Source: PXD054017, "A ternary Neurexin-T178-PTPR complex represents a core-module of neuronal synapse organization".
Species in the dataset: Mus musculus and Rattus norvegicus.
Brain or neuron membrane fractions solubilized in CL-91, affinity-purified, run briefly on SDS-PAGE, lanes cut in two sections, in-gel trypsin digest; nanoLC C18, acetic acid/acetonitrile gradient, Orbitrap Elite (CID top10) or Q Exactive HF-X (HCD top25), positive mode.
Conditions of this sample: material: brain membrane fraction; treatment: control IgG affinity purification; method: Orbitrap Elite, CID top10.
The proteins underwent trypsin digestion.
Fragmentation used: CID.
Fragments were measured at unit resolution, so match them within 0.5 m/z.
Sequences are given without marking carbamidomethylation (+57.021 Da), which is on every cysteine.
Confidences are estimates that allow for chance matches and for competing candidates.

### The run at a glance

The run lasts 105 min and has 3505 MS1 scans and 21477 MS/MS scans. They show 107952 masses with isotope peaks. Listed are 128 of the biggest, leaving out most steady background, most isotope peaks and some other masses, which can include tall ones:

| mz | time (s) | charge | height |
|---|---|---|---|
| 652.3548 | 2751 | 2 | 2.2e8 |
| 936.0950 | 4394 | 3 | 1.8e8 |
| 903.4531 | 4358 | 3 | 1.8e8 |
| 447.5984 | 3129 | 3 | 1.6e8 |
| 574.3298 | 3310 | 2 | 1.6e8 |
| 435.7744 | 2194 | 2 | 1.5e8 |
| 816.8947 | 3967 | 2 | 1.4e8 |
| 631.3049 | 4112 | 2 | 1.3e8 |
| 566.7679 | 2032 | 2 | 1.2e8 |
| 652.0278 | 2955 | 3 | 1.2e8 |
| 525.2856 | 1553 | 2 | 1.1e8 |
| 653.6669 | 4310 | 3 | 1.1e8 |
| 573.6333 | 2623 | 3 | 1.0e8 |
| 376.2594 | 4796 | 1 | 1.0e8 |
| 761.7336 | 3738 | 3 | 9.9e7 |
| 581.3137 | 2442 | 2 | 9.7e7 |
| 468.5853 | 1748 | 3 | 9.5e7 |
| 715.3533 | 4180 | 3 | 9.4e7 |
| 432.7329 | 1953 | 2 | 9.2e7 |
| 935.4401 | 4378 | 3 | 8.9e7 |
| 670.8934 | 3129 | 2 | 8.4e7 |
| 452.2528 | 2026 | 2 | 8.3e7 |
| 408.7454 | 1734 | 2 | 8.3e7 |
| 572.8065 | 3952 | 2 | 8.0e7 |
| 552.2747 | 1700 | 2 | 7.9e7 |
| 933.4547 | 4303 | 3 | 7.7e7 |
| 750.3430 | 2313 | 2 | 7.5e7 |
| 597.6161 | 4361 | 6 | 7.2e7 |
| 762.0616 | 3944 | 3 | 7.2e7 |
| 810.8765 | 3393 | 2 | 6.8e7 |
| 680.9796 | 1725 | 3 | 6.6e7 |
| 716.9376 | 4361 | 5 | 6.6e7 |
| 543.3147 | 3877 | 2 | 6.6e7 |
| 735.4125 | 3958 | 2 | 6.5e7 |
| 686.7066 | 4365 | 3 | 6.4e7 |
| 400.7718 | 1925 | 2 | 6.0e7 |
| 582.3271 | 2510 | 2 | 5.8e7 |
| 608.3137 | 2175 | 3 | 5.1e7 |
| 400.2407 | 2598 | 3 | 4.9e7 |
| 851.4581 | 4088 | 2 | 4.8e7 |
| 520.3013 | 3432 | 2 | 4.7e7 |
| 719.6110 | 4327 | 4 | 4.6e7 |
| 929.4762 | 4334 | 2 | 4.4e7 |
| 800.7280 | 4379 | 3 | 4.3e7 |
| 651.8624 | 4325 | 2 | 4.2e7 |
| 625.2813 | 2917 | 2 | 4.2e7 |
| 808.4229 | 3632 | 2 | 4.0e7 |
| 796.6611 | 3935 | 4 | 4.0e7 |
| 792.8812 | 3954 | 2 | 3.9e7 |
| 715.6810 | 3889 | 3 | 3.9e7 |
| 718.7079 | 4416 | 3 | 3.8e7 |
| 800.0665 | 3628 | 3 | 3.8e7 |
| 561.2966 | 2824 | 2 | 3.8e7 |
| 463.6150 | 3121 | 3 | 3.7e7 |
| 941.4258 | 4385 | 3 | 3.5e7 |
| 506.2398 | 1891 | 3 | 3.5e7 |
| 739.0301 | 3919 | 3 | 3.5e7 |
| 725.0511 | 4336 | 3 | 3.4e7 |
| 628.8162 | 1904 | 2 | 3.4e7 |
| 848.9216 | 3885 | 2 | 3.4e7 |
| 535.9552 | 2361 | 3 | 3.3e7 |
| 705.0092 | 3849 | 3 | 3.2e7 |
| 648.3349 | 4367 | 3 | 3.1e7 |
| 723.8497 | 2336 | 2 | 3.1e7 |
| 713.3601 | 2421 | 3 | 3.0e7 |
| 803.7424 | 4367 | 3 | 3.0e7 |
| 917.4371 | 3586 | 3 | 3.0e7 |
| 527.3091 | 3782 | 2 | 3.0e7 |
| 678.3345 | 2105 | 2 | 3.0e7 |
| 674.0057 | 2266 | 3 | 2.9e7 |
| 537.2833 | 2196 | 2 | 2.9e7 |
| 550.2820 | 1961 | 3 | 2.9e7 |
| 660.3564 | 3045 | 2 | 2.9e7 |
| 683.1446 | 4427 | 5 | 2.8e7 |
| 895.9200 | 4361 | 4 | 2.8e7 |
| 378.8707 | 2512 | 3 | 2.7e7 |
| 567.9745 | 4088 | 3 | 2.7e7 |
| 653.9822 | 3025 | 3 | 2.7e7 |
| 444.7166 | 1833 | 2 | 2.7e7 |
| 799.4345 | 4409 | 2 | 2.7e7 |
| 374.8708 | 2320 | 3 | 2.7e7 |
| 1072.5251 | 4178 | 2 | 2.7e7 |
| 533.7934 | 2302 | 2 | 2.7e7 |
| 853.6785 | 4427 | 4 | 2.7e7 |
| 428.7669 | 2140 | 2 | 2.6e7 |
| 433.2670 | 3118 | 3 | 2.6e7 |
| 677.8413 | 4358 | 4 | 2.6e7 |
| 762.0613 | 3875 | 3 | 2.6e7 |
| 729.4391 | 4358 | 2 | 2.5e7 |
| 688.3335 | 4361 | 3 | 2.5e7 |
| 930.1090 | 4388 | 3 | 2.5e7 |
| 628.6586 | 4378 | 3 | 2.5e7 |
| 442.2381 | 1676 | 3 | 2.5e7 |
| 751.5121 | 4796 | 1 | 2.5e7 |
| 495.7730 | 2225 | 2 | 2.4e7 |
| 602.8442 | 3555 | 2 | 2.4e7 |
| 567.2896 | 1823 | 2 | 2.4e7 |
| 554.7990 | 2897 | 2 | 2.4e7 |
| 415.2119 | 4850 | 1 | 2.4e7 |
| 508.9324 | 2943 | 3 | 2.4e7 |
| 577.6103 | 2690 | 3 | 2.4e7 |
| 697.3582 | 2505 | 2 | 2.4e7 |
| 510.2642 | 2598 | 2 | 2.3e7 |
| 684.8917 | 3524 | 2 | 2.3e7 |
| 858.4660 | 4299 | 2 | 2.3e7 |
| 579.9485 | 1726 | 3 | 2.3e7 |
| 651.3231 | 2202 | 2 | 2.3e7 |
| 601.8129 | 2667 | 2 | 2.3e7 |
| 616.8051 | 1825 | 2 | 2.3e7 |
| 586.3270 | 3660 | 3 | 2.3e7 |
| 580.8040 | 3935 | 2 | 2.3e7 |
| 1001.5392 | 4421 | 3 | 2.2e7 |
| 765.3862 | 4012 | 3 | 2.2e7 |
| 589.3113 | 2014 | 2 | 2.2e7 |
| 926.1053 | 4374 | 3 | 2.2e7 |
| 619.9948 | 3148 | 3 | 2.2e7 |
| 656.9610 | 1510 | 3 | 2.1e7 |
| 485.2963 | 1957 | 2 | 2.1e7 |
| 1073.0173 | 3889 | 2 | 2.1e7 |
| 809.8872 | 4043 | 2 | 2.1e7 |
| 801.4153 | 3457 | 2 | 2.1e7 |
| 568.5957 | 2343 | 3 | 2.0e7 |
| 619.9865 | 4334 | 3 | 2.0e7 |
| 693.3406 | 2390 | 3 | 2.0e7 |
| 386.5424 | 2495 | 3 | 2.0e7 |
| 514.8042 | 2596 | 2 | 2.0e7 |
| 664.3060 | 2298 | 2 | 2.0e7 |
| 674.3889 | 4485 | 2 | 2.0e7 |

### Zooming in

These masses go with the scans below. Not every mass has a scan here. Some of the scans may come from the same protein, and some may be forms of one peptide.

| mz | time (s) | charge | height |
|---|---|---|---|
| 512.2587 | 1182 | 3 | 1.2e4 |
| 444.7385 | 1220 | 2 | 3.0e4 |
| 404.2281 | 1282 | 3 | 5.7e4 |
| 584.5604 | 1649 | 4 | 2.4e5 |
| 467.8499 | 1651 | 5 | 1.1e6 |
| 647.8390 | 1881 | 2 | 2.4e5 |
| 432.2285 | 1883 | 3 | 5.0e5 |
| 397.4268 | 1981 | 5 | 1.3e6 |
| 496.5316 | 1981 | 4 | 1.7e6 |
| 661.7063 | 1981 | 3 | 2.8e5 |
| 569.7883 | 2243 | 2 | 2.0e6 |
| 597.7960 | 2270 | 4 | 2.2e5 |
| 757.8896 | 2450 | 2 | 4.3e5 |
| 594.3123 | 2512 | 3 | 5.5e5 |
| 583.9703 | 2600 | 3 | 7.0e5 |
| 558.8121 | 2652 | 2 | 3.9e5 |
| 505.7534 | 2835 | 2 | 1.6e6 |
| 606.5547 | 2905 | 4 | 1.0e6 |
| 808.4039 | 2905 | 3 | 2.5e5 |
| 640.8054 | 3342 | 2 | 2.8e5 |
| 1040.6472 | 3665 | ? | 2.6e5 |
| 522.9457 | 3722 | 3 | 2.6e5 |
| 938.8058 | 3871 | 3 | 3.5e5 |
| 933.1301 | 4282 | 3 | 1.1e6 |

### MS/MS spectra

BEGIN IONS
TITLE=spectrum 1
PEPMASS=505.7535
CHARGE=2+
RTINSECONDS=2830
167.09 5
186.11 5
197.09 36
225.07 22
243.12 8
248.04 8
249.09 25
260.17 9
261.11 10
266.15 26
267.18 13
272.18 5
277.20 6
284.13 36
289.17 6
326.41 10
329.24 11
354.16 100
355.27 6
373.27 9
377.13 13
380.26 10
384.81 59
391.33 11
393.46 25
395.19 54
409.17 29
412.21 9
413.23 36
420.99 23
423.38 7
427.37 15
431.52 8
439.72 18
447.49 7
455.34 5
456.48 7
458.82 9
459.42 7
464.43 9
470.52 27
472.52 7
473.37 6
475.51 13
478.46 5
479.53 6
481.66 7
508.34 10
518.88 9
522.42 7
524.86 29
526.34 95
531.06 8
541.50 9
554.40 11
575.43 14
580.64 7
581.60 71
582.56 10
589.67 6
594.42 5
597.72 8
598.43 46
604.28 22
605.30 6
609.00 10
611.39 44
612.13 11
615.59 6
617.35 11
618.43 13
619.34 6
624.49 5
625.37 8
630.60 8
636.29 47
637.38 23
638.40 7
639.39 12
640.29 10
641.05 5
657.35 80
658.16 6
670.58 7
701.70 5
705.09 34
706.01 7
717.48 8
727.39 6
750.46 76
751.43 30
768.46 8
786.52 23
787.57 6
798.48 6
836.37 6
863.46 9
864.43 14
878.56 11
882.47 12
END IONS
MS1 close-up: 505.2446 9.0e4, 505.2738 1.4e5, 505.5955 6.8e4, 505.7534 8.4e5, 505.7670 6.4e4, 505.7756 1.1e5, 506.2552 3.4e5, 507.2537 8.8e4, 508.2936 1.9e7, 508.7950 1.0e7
Peptide: (-17.03)-QIEMLEHK
Confidence in the match: high
Peak labels: 284.13 -> y2, 413.23 -> y3, 526.34 -> y4, 657.35 -> y5, 329.24 -> y5^2, 786.52 -> y6, 225.07 -> b2, 354.16 -> b3, 598.43 -> b5, 727.39 -> b6, 864.43 -> b7, 266.15 -> y2-H2O, 508.34 -> y4-H2O, 882.47 -> y7-NH3, 197.09 -> a2, 836.37 -> a7, 355.27 -> b3 13C, 658.16 -> y5 13C, 787.57 -> y6 13C

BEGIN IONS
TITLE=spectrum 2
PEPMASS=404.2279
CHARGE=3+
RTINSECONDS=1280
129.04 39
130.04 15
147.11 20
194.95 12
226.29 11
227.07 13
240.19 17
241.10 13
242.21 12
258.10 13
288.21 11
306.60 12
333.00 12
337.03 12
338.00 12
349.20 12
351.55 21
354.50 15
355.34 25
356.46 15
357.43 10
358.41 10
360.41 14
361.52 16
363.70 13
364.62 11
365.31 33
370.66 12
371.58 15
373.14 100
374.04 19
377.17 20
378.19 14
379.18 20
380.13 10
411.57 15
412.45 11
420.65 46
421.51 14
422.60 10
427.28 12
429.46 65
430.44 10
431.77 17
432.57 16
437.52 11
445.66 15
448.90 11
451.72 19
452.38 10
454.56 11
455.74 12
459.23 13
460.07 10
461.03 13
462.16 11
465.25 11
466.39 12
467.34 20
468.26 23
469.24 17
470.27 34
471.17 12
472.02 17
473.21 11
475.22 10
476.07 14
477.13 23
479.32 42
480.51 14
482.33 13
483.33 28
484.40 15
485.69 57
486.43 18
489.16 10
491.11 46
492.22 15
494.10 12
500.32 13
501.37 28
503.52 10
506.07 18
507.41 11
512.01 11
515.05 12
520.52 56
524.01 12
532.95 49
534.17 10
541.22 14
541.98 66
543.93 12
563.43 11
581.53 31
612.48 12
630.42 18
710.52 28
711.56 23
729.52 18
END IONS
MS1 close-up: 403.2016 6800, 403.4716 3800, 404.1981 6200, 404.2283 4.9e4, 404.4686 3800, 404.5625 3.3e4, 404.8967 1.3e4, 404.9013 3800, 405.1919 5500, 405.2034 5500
Peptide: EE(-18.01)IKVEKPEK
Confidence in the match: low
Not ruled out: E(-18.01)EIKVEKPEK - very low; EEIKVEKPE(-18.01)K - very low
Too few site-determining ions to place the modification firmly.
Peak labels (top candidate): 147.11 -> y1, 373.14 -> y3, 501.37 -> y4, 630.42 -> y5, 729.52 -> y6, 365.31 -> y6^2, 429.46 -> y7^2, 485.69 -> y8^2, 482.33 -> b4, 581.53 -> b5, 710.52 -> b6, 532.95 -> b9^2, 129.04 -> y1-H2O, 374.04 -> y3 13C

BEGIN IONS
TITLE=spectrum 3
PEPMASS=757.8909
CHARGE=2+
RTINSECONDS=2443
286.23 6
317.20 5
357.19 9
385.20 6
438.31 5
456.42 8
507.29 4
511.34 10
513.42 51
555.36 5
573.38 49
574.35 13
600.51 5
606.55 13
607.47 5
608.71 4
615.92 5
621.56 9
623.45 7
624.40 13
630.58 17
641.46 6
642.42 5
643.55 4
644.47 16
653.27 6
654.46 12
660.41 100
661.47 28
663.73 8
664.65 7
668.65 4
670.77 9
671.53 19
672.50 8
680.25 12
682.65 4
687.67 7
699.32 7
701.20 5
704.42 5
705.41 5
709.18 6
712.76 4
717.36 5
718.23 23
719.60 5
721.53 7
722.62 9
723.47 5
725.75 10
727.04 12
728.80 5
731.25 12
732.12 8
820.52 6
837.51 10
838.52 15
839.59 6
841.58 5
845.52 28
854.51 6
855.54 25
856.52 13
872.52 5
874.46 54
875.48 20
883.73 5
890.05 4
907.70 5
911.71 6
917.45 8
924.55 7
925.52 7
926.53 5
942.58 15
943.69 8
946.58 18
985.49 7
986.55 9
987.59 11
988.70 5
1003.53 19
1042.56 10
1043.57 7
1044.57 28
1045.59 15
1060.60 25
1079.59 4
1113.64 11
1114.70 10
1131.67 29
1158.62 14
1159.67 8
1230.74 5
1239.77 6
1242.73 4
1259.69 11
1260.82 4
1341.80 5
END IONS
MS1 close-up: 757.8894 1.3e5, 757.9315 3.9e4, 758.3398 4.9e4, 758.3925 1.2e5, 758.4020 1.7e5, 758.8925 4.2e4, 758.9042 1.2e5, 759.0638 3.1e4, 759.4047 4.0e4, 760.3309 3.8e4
Peptide: GVVTNGLDVSPAEEK
Confidence in the match: high
Peak labels: 573.38 -> y5, 660.41 -> y6, 874.46 -> y8, 987.59 -> y9, 1044.57 -> y10, 1158.62 -> y11, 1259.69 -> y12, 630.58 -> y12^2, 357.19 -> b4, 641.46 -> b7, 855.54 -> b9, 942.58 -> b10, 1239.77 -> b13, 555.36 -> y5-H2O, 1242.73 -> y12-NH3, 621.56 -> y12-H2O^2, 1341.80 -> y13-NH3, 511.34 -> b6-NH3, 623.45 -> b7-H2O, 624.40 -> b7-NH3, 837.51 -> b9-H2O, 838.52 -> b9-NH3, 924.55 -> b10-H2O, 925.52 -> b10-NH3, 574.35 -> y5 13C, 661.47 -> y6 13C, 839.59 -> b9-NH3 13C, 875.48 -> y8 13C, 926.53 -> b10-NH3 13C, 943.69 -> b10 13C, 988.70 -> y9 13C, 1045.59 -> y10 13C, 1159.67 -> y11 13C, 1260.82 -> y12 13C

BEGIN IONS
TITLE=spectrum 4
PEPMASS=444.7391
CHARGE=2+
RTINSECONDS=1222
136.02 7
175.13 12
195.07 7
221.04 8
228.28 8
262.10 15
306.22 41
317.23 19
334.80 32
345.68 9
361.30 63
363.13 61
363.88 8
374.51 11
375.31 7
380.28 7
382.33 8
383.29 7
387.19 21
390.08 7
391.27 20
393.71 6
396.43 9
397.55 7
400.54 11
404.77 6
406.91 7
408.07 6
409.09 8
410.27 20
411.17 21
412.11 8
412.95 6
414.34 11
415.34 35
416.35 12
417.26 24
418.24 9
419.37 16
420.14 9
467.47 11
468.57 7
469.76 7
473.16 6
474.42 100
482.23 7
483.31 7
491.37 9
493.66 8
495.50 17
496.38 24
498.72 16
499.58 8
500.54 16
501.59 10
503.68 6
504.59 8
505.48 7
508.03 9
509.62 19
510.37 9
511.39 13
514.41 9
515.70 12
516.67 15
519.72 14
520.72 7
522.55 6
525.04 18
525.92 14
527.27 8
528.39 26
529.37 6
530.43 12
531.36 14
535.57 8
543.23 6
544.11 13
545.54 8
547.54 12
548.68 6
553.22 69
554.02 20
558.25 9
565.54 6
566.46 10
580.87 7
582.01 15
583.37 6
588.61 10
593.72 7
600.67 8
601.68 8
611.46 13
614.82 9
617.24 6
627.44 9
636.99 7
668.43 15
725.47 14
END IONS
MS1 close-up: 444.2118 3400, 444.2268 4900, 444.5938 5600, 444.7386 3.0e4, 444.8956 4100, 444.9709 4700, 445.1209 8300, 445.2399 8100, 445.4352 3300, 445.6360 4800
Peptide: YGGHLVSR
Confidence in the match: high
Peak labels: 175.13 -> y1, 361.30 -> y3, 474.42 -> y4, 611.46 -> y5, 306.22 -> y5^2, 668.43 -> y6, 334.80 -> y6^2, 725.47 -> y7, 363.13 -> y7^2, 415.34 -> b4, 528.39 -> b5, 627.44 -> b6, 510.37 -> b5-H2O, 416.35 -> b4 13C, 529.37 -> b5 13C

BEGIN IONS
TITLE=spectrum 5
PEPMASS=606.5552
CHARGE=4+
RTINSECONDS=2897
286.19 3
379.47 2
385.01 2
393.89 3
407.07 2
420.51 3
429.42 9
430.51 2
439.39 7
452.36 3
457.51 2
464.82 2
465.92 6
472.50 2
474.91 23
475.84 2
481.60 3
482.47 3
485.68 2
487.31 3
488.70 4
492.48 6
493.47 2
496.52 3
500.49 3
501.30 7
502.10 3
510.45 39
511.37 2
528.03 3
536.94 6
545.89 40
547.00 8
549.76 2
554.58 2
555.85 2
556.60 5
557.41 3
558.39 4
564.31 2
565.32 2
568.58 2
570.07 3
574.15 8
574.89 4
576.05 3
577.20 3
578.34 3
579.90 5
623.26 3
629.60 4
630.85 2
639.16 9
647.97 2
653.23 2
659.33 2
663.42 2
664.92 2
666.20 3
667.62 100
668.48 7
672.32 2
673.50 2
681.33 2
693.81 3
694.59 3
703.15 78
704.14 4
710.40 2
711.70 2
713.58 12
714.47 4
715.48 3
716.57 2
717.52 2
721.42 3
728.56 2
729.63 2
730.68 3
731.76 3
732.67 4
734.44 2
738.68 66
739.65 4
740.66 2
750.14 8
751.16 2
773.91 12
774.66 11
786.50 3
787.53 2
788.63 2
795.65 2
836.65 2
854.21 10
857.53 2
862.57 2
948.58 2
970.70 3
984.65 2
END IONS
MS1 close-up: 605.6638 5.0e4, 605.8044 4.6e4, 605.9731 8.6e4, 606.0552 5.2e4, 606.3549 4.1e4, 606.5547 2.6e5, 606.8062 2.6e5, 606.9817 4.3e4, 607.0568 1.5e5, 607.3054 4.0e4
Peptide: ERPSSCCAAAGALLQHASPAALGK
Confidence in the match: high
Peak labels: 639.16 -> y13^2, 667.62 -> y14^2, 738.68 -> y16^2, 773.91 -> y17^2, 854.21 -> y18^2, 713.58 -> y22^3, 286.19 -> b2, 474.91 -> b8^2, 510.45 -> b9^2, 545.89 -> b10^2, 703.15 -> y15^2 or b21^3

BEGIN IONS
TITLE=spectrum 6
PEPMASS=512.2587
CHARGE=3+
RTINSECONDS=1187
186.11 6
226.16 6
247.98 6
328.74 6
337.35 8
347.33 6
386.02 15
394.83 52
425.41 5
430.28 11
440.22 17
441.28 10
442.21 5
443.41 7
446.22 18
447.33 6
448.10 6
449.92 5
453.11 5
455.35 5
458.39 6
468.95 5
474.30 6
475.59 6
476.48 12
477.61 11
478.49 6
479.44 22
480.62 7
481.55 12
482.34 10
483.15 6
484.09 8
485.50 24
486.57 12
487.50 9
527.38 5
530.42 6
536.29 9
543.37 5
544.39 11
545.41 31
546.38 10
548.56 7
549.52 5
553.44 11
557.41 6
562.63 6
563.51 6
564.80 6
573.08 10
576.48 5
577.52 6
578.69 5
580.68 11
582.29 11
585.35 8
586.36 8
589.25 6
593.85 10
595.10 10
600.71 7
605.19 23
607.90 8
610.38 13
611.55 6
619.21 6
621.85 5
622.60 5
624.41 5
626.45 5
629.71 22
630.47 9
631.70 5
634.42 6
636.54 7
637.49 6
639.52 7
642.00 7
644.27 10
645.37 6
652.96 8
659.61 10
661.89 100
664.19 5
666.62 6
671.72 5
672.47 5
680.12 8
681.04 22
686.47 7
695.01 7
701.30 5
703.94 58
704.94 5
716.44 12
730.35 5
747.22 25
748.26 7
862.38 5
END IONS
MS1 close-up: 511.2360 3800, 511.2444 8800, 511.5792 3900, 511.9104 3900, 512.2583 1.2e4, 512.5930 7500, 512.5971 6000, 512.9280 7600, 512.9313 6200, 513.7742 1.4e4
Peptide: KGEDS(+27.99)SDDKVVVTK
Confidence in the match: low
Not ruled out: KGEDSS(+27.99)DDKVVVTK - low
Too few site-determining ions to place the modification firmly.
Peak labels (top candidate): 347.33 -> y3, 446.22 -> y4, 394.83 -> y7^2, 553.44 -> y10^2, 703.94 -> y13^2, 186.11 -> b2, 430.28 -> b4, 747.22 -> b7, 862.38 -> b8, 595.10 -> b11^2, 644.27 -> b12^2, 536.29 -> b10-H2O^2, 545.41 -> y5 or b10^2, 447.33 -> y4 13C, 748.26 -> b7 13C

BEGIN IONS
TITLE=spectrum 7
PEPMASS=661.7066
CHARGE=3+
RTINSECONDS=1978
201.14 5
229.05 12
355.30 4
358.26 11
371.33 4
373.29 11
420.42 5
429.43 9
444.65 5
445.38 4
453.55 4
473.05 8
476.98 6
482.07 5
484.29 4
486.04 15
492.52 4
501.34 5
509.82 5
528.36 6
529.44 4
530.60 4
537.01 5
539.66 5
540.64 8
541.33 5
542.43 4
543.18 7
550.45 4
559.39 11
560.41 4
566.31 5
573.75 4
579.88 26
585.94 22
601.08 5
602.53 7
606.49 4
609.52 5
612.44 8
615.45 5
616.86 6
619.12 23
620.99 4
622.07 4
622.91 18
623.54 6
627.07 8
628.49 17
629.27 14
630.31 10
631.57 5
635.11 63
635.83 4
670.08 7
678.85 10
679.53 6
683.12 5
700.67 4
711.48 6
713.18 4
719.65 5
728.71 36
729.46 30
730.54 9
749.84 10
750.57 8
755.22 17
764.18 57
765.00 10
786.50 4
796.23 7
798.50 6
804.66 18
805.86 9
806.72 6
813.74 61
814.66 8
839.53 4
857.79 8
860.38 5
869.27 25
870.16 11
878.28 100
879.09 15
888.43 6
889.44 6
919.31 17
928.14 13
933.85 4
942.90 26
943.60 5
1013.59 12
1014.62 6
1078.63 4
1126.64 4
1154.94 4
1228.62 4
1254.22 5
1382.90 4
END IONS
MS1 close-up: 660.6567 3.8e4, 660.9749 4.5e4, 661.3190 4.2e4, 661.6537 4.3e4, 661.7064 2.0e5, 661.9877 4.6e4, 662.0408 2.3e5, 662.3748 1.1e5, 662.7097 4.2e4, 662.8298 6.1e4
Peptide: VEEVAVKEEIKVEKPEK
Confidence in the match: high
Peak labels: 373.29 -> y3, 501.34 -> y4, 729.46 -> y6, 429.43 -> y7^2, 486.04 -> y8^2, 550.45 -> y9^2, 678.85 -> y11^2, 728.71 -> y12^2, 764.18 -> y13^2, 813.74 -> y14^2, 878.28 -> y15^2, 585.94 -> y15^3, 942.90 -> y16^2, 358.26 -> b3, 528.36 -> b5, 1013.59 -> b9, 1126.64 -> b10, 919.31 -> b16^2, 355.30 -> y3-H2O, 484.29 -> y4-NH3, 711.48 -> y6-H2O, 839.53 -> y7-H2O, 755.22 -> y13-H2O^2, 804.66 -> y14-H2O^2, 869.27 -> y15-H2O^2, 619.12 -> b11-H2O^2, 201.14 -> a2, 229.05 -> b2 or b4^2, 730.54 -> y6 13C, 1014.62 -> b9 13C

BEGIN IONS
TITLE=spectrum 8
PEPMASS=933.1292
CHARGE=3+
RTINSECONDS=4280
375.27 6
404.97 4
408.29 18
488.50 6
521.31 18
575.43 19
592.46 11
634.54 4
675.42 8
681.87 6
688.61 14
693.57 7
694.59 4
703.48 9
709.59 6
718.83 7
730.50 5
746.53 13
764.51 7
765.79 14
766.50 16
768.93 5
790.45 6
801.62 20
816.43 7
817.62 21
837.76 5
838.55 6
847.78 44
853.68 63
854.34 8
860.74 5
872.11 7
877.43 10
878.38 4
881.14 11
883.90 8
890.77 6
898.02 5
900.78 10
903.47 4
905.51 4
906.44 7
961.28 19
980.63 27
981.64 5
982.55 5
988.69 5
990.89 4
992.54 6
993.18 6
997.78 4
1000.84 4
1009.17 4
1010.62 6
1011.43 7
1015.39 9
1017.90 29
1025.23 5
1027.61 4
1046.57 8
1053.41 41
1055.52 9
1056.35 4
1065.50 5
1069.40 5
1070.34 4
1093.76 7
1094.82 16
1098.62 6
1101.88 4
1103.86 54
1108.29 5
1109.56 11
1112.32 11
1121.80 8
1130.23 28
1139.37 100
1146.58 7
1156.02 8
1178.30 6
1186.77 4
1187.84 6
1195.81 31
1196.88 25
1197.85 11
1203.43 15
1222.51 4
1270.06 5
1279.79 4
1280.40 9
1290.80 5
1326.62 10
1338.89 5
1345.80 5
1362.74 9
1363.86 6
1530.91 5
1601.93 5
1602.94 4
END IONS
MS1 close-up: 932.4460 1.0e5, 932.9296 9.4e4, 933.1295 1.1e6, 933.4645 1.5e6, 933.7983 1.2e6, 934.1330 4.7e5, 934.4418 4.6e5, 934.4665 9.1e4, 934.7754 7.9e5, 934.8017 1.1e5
Peptide: (-17.03)-QQPALATALCSHTPAASEYELSLDLK
Confidence in the match: high
Peak labels: 375.27 -> y3, 488.50 -> y4, 575.43 -> y5, 688.61 -> y6, 817.62 -> y7, 980.63 -> y8, 1109.56 -> y9, 1338.89 -> y12, 768.93 -> y14^2, 837.76 -> y15^2, 881.14 -> y16^2, 961.28 -> y17^2, 1017.90 -> y18^2, 1053.41 -> y19^2, 1103.86 -> y20^2, 1139.37 -> y21^2, 1195.81 -> y22^2, 1279.79 -> y24^2, 853.68 -> y24^3, 408.29 -> b4, 521.31 -> b5, 592.46 -> b6, 693.57 -> b7, 764.51 -> b8, 1362.74 -> b13, 1530.91 -> b15, 765.79 -> b15^2, 1601.93 -> b16, 801.62 -> b16^2, 1055.52 -> b20^2, 1112.32 -> b21^2, 1326.62 -> b25^2, 1094.82 -> y20-H2O^2, 1130.23 -> y21-H2O^2, 675.42 -> b7-H2O, 746.53 -> b8-H2O, 900.78 -> b18-H2O^2, 1203.43 -> b23-H2O^2, 694.59 -> b7 13C, 981.64 -> y8 13C, 1363.86 -> b13 13C, 1602.94 -> b16 13C

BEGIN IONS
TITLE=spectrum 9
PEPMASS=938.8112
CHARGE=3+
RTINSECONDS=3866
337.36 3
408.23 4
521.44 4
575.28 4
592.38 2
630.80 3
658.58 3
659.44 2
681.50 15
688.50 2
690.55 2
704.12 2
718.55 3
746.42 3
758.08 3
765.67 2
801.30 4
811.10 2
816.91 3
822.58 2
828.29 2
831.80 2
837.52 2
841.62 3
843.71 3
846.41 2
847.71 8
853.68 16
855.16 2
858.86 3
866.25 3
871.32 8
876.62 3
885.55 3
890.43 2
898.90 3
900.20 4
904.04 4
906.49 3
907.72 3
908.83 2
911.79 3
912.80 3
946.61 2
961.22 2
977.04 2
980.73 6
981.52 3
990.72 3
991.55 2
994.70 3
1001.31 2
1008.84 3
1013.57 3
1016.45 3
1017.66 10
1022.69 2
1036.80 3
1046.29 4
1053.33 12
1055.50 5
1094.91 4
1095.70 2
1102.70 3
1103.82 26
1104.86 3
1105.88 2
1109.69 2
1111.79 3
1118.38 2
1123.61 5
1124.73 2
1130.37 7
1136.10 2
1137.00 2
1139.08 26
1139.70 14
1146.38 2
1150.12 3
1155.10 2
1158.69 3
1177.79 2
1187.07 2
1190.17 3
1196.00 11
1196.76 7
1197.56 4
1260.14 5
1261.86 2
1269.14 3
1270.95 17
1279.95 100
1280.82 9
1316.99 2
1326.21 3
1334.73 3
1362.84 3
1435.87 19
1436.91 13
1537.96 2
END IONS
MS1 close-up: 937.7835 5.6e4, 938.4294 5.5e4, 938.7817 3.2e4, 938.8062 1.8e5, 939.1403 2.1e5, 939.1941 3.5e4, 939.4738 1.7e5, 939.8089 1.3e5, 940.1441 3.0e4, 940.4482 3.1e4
Against scan 8, the neutral mass is about 17.05 Da heavier. The peaks in common include that scan's y9, y17^2, y18^2, y19^2, y20^2, y21^2, y22^2 and y24^2.
Peptide: QQPALATALCSHTPAASEYELSLDLK
Confidence in the match: fairly high
Peak labels: 688.50 -> y6, 980.73 -> y8, 1109.69 -> y9, 1435.87 -> y13, 718.55 -> y13^2, 961.22 -> y17^2, 1017.66 -> y18^2, 1053.33 -> y19^2, 1103.82 -> y20^2, 1139.08 -> y21^2, 1196.00 -> y22^2, 1279.95 -> y24^2, 1270.95 -> y24-H2O^2, 847.71 -> y24-H2O^3, 876.62 -> b9-H2O, 681.50 -> b13-H2O^2, 853.68 -> b17^2 or y24^3, 1436.91 -> y13 13C

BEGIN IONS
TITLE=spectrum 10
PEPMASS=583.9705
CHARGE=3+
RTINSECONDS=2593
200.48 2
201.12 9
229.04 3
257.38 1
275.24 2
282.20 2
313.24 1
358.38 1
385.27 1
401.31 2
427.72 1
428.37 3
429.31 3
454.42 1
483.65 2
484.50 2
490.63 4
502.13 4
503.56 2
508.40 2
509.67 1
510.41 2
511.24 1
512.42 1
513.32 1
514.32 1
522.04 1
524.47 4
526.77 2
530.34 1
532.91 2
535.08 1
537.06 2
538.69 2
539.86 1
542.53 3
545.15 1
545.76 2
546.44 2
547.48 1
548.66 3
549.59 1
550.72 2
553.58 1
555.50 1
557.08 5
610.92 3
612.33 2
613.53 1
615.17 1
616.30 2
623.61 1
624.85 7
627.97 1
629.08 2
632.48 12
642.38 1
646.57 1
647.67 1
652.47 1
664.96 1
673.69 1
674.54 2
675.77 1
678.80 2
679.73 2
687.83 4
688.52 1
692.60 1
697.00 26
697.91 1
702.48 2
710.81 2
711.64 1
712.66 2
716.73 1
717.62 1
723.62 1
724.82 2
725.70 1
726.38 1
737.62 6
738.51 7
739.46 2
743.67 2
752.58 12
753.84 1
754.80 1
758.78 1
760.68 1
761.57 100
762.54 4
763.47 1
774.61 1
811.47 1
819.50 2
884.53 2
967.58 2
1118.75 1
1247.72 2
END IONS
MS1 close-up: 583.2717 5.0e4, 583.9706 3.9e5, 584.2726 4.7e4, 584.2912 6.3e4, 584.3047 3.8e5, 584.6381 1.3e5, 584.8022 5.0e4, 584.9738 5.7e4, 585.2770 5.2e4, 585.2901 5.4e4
Peptide: DIEESSMVKVELDKK
Confidence in the match: fairly high
Peak labels: 275.24 -> y2, 697.00 -> y12^2, 761.57 -> y13^2, 229.04 -> b2, 738.51 -> b13^2, 752.58 -> y13-H2O^2, 550.72 -> b10-H2O^2, 201.12 -> a2, 632.48 -> y5 or y11^2

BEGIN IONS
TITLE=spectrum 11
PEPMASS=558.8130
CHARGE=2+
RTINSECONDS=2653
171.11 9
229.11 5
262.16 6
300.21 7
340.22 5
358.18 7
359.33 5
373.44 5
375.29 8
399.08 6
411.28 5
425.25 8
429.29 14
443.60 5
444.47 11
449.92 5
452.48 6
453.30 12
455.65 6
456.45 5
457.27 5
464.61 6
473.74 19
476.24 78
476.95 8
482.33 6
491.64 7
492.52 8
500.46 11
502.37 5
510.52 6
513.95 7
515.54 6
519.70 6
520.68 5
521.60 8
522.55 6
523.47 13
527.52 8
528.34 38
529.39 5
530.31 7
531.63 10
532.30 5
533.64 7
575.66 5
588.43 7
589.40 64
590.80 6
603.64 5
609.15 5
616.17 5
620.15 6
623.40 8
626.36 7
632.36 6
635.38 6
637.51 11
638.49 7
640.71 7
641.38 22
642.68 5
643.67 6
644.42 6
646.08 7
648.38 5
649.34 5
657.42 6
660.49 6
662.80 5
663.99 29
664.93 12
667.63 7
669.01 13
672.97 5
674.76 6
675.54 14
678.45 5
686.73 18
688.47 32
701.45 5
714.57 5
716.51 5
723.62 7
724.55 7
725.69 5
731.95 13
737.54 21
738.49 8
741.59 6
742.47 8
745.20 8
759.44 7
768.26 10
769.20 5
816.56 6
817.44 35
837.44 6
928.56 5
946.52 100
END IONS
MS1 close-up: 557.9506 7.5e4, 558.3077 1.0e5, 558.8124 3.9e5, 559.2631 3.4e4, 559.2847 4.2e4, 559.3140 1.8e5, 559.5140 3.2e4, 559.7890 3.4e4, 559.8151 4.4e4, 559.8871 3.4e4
Peptide: AVEEVITIS(+27.99)K
Confidence in the match: fairly high
Peak labels: 262.16 -> y2, 375.29 -> y3, 476.24 -> y4, 589.40 -> y5, 688.47 -> y6, 817.44 -> y7, 946.52 -> y8, 473.74 -> y8^2, 523.47 -> y9^2, 171.11 -> b2, 300.21 -> b3, 429.29 -> b4, 528.34 -> b5, 641.38 -> b6, 742.47 -> b7, 928.56 -> y8-H2O, 411.28 -> b4-H2O, 623.40 -> b6-H2O, 529.39 -> b5 13C

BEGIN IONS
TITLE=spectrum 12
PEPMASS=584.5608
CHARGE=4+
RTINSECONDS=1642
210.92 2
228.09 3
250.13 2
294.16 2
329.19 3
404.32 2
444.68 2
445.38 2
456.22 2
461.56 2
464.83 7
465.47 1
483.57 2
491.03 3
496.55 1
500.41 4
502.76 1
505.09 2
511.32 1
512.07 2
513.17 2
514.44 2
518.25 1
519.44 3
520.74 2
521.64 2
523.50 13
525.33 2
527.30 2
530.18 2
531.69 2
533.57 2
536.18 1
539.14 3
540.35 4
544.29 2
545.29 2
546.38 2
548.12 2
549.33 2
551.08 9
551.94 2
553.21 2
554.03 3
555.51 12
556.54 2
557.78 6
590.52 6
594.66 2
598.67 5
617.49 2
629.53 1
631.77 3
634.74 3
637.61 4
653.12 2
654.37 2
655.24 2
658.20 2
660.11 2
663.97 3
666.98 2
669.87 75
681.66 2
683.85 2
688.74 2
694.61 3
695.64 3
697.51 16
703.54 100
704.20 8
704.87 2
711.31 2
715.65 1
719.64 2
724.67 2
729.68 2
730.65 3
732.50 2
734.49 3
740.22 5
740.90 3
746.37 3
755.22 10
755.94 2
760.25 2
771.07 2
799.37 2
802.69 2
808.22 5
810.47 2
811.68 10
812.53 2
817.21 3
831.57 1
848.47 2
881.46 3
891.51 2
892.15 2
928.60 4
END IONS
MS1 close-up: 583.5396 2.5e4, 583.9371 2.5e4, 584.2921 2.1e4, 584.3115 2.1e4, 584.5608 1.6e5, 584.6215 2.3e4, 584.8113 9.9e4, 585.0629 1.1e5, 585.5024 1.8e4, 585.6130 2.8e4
Peptide: VQTPQSPHQHPVAPGAIADKEK
Confidence in the match: high
Peak labels: 404.32 -> y3, 519.44 -> y4, 590.52 -> y5, 703.54 -> y6, 928.60 -> y9, 666.98 -> y13^2, 669.87 -> y19^3, 697.51 -> y20-H2O^3

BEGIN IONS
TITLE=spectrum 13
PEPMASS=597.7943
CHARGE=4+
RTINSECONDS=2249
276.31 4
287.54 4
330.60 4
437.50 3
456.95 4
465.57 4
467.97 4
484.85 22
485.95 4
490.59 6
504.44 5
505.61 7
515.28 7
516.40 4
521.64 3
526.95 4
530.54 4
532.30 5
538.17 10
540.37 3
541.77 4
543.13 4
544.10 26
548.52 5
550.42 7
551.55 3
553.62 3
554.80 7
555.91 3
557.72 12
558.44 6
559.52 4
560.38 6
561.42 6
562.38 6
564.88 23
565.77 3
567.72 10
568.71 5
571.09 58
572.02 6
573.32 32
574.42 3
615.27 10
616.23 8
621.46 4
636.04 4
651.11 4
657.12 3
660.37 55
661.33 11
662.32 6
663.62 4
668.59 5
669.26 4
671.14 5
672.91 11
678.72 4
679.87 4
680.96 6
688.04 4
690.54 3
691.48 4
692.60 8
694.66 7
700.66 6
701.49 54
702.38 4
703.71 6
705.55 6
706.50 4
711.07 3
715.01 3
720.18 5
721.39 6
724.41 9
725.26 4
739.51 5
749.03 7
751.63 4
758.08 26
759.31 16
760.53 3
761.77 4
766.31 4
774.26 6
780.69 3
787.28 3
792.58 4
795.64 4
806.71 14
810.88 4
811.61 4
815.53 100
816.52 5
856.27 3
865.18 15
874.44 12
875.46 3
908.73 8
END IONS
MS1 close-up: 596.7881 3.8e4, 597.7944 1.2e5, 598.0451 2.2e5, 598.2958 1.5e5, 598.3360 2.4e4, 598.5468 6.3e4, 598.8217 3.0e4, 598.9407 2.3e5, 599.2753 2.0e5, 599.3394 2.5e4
Against scan 3, this peptide measures about 873.38 Da heavier. The peaks in common include that scan's y5, y6 and y8.
Peptide: GSGREEEKGVVTN(+0.98)GLDVSPAEEK
Confidence in the match: fairly high
Peak labels: 573.32 -> y5, 660.37 -> y6, 874.44 -> y8, 564.88 -> b11^2, 615.27 -> b12^2, 672.91 -> b13^2, 701.49 -> b14^2, 758.08 -> b15^2, 815.53 -> b16^2, 544.10 -> b16^3, 865.18 -> b17^2, 908.73 -> b18^2, 574.42 -> y5 13C, 661.33 -> y6 13C, 875.46 -> y8 13C

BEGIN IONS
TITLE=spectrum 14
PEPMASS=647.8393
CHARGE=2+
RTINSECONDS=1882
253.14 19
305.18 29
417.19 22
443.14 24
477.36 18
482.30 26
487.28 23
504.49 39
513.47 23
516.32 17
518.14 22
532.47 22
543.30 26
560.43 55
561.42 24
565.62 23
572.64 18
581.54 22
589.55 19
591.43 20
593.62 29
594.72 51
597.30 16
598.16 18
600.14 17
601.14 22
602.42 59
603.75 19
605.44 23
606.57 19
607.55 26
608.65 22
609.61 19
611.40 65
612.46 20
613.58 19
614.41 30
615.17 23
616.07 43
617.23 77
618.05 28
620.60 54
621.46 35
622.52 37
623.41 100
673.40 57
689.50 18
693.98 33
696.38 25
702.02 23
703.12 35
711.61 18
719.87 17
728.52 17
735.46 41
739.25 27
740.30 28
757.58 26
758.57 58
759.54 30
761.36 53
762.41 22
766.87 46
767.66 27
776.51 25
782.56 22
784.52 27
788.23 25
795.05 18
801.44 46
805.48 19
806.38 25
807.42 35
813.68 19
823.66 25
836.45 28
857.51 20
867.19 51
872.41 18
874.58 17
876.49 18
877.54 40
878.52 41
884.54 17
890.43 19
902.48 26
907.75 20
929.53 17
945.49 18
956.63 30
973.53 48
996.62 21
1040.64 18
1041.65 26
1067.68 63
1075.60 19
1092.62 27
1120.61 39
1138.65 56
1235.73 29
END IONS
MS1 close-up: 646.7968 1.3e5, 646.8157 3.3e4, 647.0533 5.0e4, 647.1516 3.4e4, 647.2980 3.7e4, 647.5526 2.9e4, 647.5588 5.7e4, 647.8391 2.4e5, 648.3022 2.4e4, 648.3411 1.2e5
Peptide: RAACTIQTAFR
Confidence in the match: high
Peak labels: 622.52 -> y5, 735.46 -> y6, 836.45 -> y7, 996.62 -> y8, 1067.68 -> y9, 1138.65 -> y10, 560.43 -> b5, 673.40 -> b6, 801.44 -> b7, 902.48 -> b8, 973.53 -> b9, 1120.61 -> b10, 305.18 -> y2-NH3, 543.30 -> b5-NH3, 884.54 -> b8-H2O, 561.42 -> b5 13C

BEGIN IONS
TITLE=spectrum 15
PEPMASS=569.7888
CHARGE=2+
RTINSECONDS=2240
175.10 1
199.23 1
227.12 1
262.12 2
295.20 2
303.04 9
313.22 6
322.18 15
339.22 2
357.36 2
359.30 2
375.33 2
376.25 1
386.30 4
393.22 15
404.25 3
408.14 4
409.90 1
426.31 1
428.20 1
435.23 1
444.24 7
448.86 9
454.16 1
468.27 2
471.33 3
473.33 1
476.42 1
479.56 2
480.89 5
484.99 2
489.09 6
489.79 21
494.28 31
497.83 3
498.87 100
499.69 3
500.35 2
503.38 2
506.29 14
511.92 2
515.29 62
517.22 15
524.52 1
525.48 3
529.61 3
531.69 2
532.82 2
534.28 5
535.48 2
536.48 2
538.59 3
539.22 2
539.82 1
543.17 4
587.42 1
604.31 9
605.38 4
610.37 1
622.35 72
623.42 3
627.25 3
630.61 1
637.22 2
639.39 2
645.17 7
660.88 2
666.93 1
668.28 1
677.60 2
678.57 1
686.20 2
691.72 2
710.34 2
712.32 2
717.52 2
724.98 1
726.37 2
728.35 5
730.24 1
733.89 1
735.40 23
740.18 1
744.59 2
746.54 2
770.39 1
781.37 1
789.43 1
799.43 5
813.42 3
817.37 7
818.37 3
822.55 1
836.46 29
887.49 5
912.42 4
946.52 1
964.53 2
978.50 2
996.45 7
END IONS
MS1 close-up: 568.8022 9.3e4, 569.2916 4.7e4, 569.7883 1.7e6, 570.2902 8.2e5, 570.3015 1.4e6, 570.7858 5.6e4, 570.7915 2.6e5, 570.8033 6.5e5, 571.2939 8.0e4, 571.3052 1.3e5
Relative to scan 14, the neutral mass is about 156.10 Da lighter. The peaks in common include that scan's y5, y6, y7 and y8. Moved by the same mass: scan 14's b5 to 404.25 (b4 here), b6 to 517.22 (b5 here), b9 to 817.37 (b8 here), b10 to 964.53 (b9 here).
Peptide: AACTIQTAFR
Confidence in the match: high
Peak labels: 322.18 -> y2, 393.22 -> y3, 494.28 -> y4, 622.35 -> y5, 735.40 -> y6, 836.46 -> y7, 996.45 -> y8, 498.87 -> y8^2, 534.28 -> y9^2, 303.04 -> b3, 404.25 -> b4, 517.22 -> b5, 817.37 -> b8, 964.53 -> b9, 604.31 -> y5-H2O, 489.79 -> y8-H2O^2, 627.25 -> b6-H2O, 728.35 -> b7-H2O, 799.43 -> b8-H2O, 623.42 -> y5 13C

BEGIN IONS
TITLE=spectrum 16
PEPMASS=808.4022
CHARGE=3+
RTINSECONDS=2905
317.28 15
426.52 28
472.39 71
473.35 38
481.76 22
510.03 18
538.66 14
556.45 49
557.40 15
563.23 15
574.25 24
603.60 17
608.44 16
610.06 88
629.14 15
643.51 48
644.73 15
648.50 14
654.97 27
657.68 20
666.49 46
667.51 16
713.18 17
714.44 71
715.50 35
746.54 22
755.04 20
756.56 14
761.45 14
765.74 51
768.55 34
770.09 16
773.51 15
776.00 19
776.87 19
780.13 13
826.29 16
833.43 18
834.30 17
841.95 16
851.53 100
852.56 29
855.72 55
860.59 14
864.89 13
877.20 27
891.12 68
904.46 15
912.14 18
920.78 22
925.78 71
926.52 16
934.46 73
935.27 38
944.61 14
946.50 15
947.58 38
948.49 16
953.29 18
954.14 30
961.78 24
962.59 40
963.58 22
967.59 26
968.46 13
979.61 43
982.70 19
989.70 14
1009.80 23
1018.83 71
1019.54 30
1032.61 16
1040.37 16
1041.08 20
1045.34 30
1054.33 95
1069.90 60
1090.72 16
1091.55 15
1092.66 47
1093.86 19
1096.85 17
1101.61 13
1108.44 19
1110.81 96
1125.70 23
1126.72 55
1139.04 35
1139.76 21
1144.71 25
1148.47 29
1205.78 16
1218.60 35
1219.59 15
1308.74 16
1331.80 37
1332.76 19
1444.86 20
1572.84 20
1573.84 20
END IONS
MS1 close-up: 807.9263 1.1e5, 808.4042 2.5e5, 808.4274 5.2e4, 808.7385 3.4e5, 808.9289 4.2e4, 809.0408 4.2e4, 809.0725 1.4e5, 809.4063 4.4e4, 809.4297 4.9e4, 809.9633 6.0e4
Peptide: ERPSSCCAAAGALLQHASPAALGK
Confidence in the match: high
Peak labels: 317.28 -> y3, 556.45 -> y6, 643.51 -> y7, 714.44 -> y8, 851.53 -> y9, 979.61 -> y10, 1092.66 -> y11, 1205.78 -> y12, 603.60 -> y12^2, 1069.90 -> y22^2, 765.74 -> y23^3, 1019.54 -> b9, 1218.60 -> b12, 610.06 -> b12^2, 1331.80 -> b13, 666.49 -> b13^2, 1444.86 -> b14, 1572.84 -> b15, 855.72 -> b16^2, 891.12 -> b17^2, 1018.83 -> b20^2, 1054.33 -> b21^2, 1110.81 -> b22^2, 1139.04 -> b23^2, 962.59 -> y10-NH3, 1101.61 -> b22-H2O^2, 426.52 -> y9^2 or y13^3, 934.46 -> b18^2 or y19^2, 715.50 -> y8 13C, 852.56 -> y9 13C, 963.58 -> y10-NH3 13C, 1219.59 -> b12 13C, 1332.76 -> b13 13C, 1573.84 -> b15 13C

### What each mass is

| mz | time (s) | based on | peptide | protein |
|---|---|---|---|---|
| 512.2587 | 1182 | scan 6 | KGEDS(+27.99)SDDKVVVTK (site uncertain) | Nefm |
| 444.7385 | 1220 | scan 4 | YGGHLVSR | Iqsec3 |
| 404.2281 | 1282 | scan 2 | EE(-18.01)IKVEKPEK (site uncertain) | Nefm |
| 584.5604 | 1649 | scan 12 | VQTPQSPHQHPVAPGAIADKEK | Iqsec3 |
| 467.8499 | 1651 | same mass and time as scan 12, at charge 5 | VQTPQSPHQHPVAPGAIADKEK | Iqsec3 |
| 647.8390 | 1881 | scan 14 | RAACTIQTAFR | Iqsec3 |
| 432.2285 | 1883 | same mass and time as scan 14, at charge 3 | RAACTIQTAFR | Iqsec3 |
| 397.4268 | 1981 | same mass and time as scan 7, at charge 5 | VEEVAVKEEIKVEKPEK | Nefm |
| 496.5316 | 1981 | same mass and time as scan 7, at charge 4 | VEEVAVKEEIKVEKPEK | Nefm |
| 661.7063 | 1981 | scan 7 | VEEVAVKEEIKVEKPEK | Nefm |
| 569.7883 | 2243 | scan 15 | AACTIQTAFR | Iqsec3 |
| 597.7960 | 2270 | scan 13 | GSGREEEKGVVTN(+0.98)GLDVSPAEEK | Nefm |
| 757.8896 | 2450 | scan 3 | GVVTNGLDVSPAEEK | Nefm |
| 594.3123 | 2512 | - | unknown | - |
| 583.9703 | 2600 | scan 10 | DIEESSMVKVELDKK | Nefm |
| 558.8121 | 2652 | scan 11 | AVEEVITIS(+27.99)K | Nefm |
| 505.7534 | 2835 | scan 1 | (-17.03)-QIEMLEHK | Iqsec3 |
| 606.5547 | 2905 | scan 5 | ERPSSCCAAAGALLQHASPAALGK | Iqsec3 |
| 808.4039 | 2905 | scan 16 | ERPSSCCAAAGALLQHASPAALGK | Iqsec3 |
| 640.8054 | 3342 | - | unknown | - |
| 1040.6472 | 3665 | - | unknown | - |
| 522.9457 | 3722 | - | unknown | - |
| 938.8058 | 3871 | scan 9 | QQPALATALCSHTPAASEYELSLDLK | Iqsec3 |
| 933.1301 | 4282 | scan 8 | (-17.03)-QQPALATALCSHTPAASEYELSLDLK | Iqsec3 |

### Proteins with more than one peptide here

- Scans 1, 4, 5, 8, 9, 12, 14, 15 and 16: 7 peptides of IQ motif and SEC7 domain-containing protein 3 (Iqsec3, Q3TES0, Mus musculus). These scans cover residues 127-172, 270-295 and 298-324 of its 1195 residues.
- Scans 2, 3, 6, 7, 10, 11 and 13: 7 peptides of Neurofilament medium polypeptide (Nefm, P08553, Mus musculus). These scans cover residues 207-221, 586-602, 675-684 and 752-788 of its 848 residues.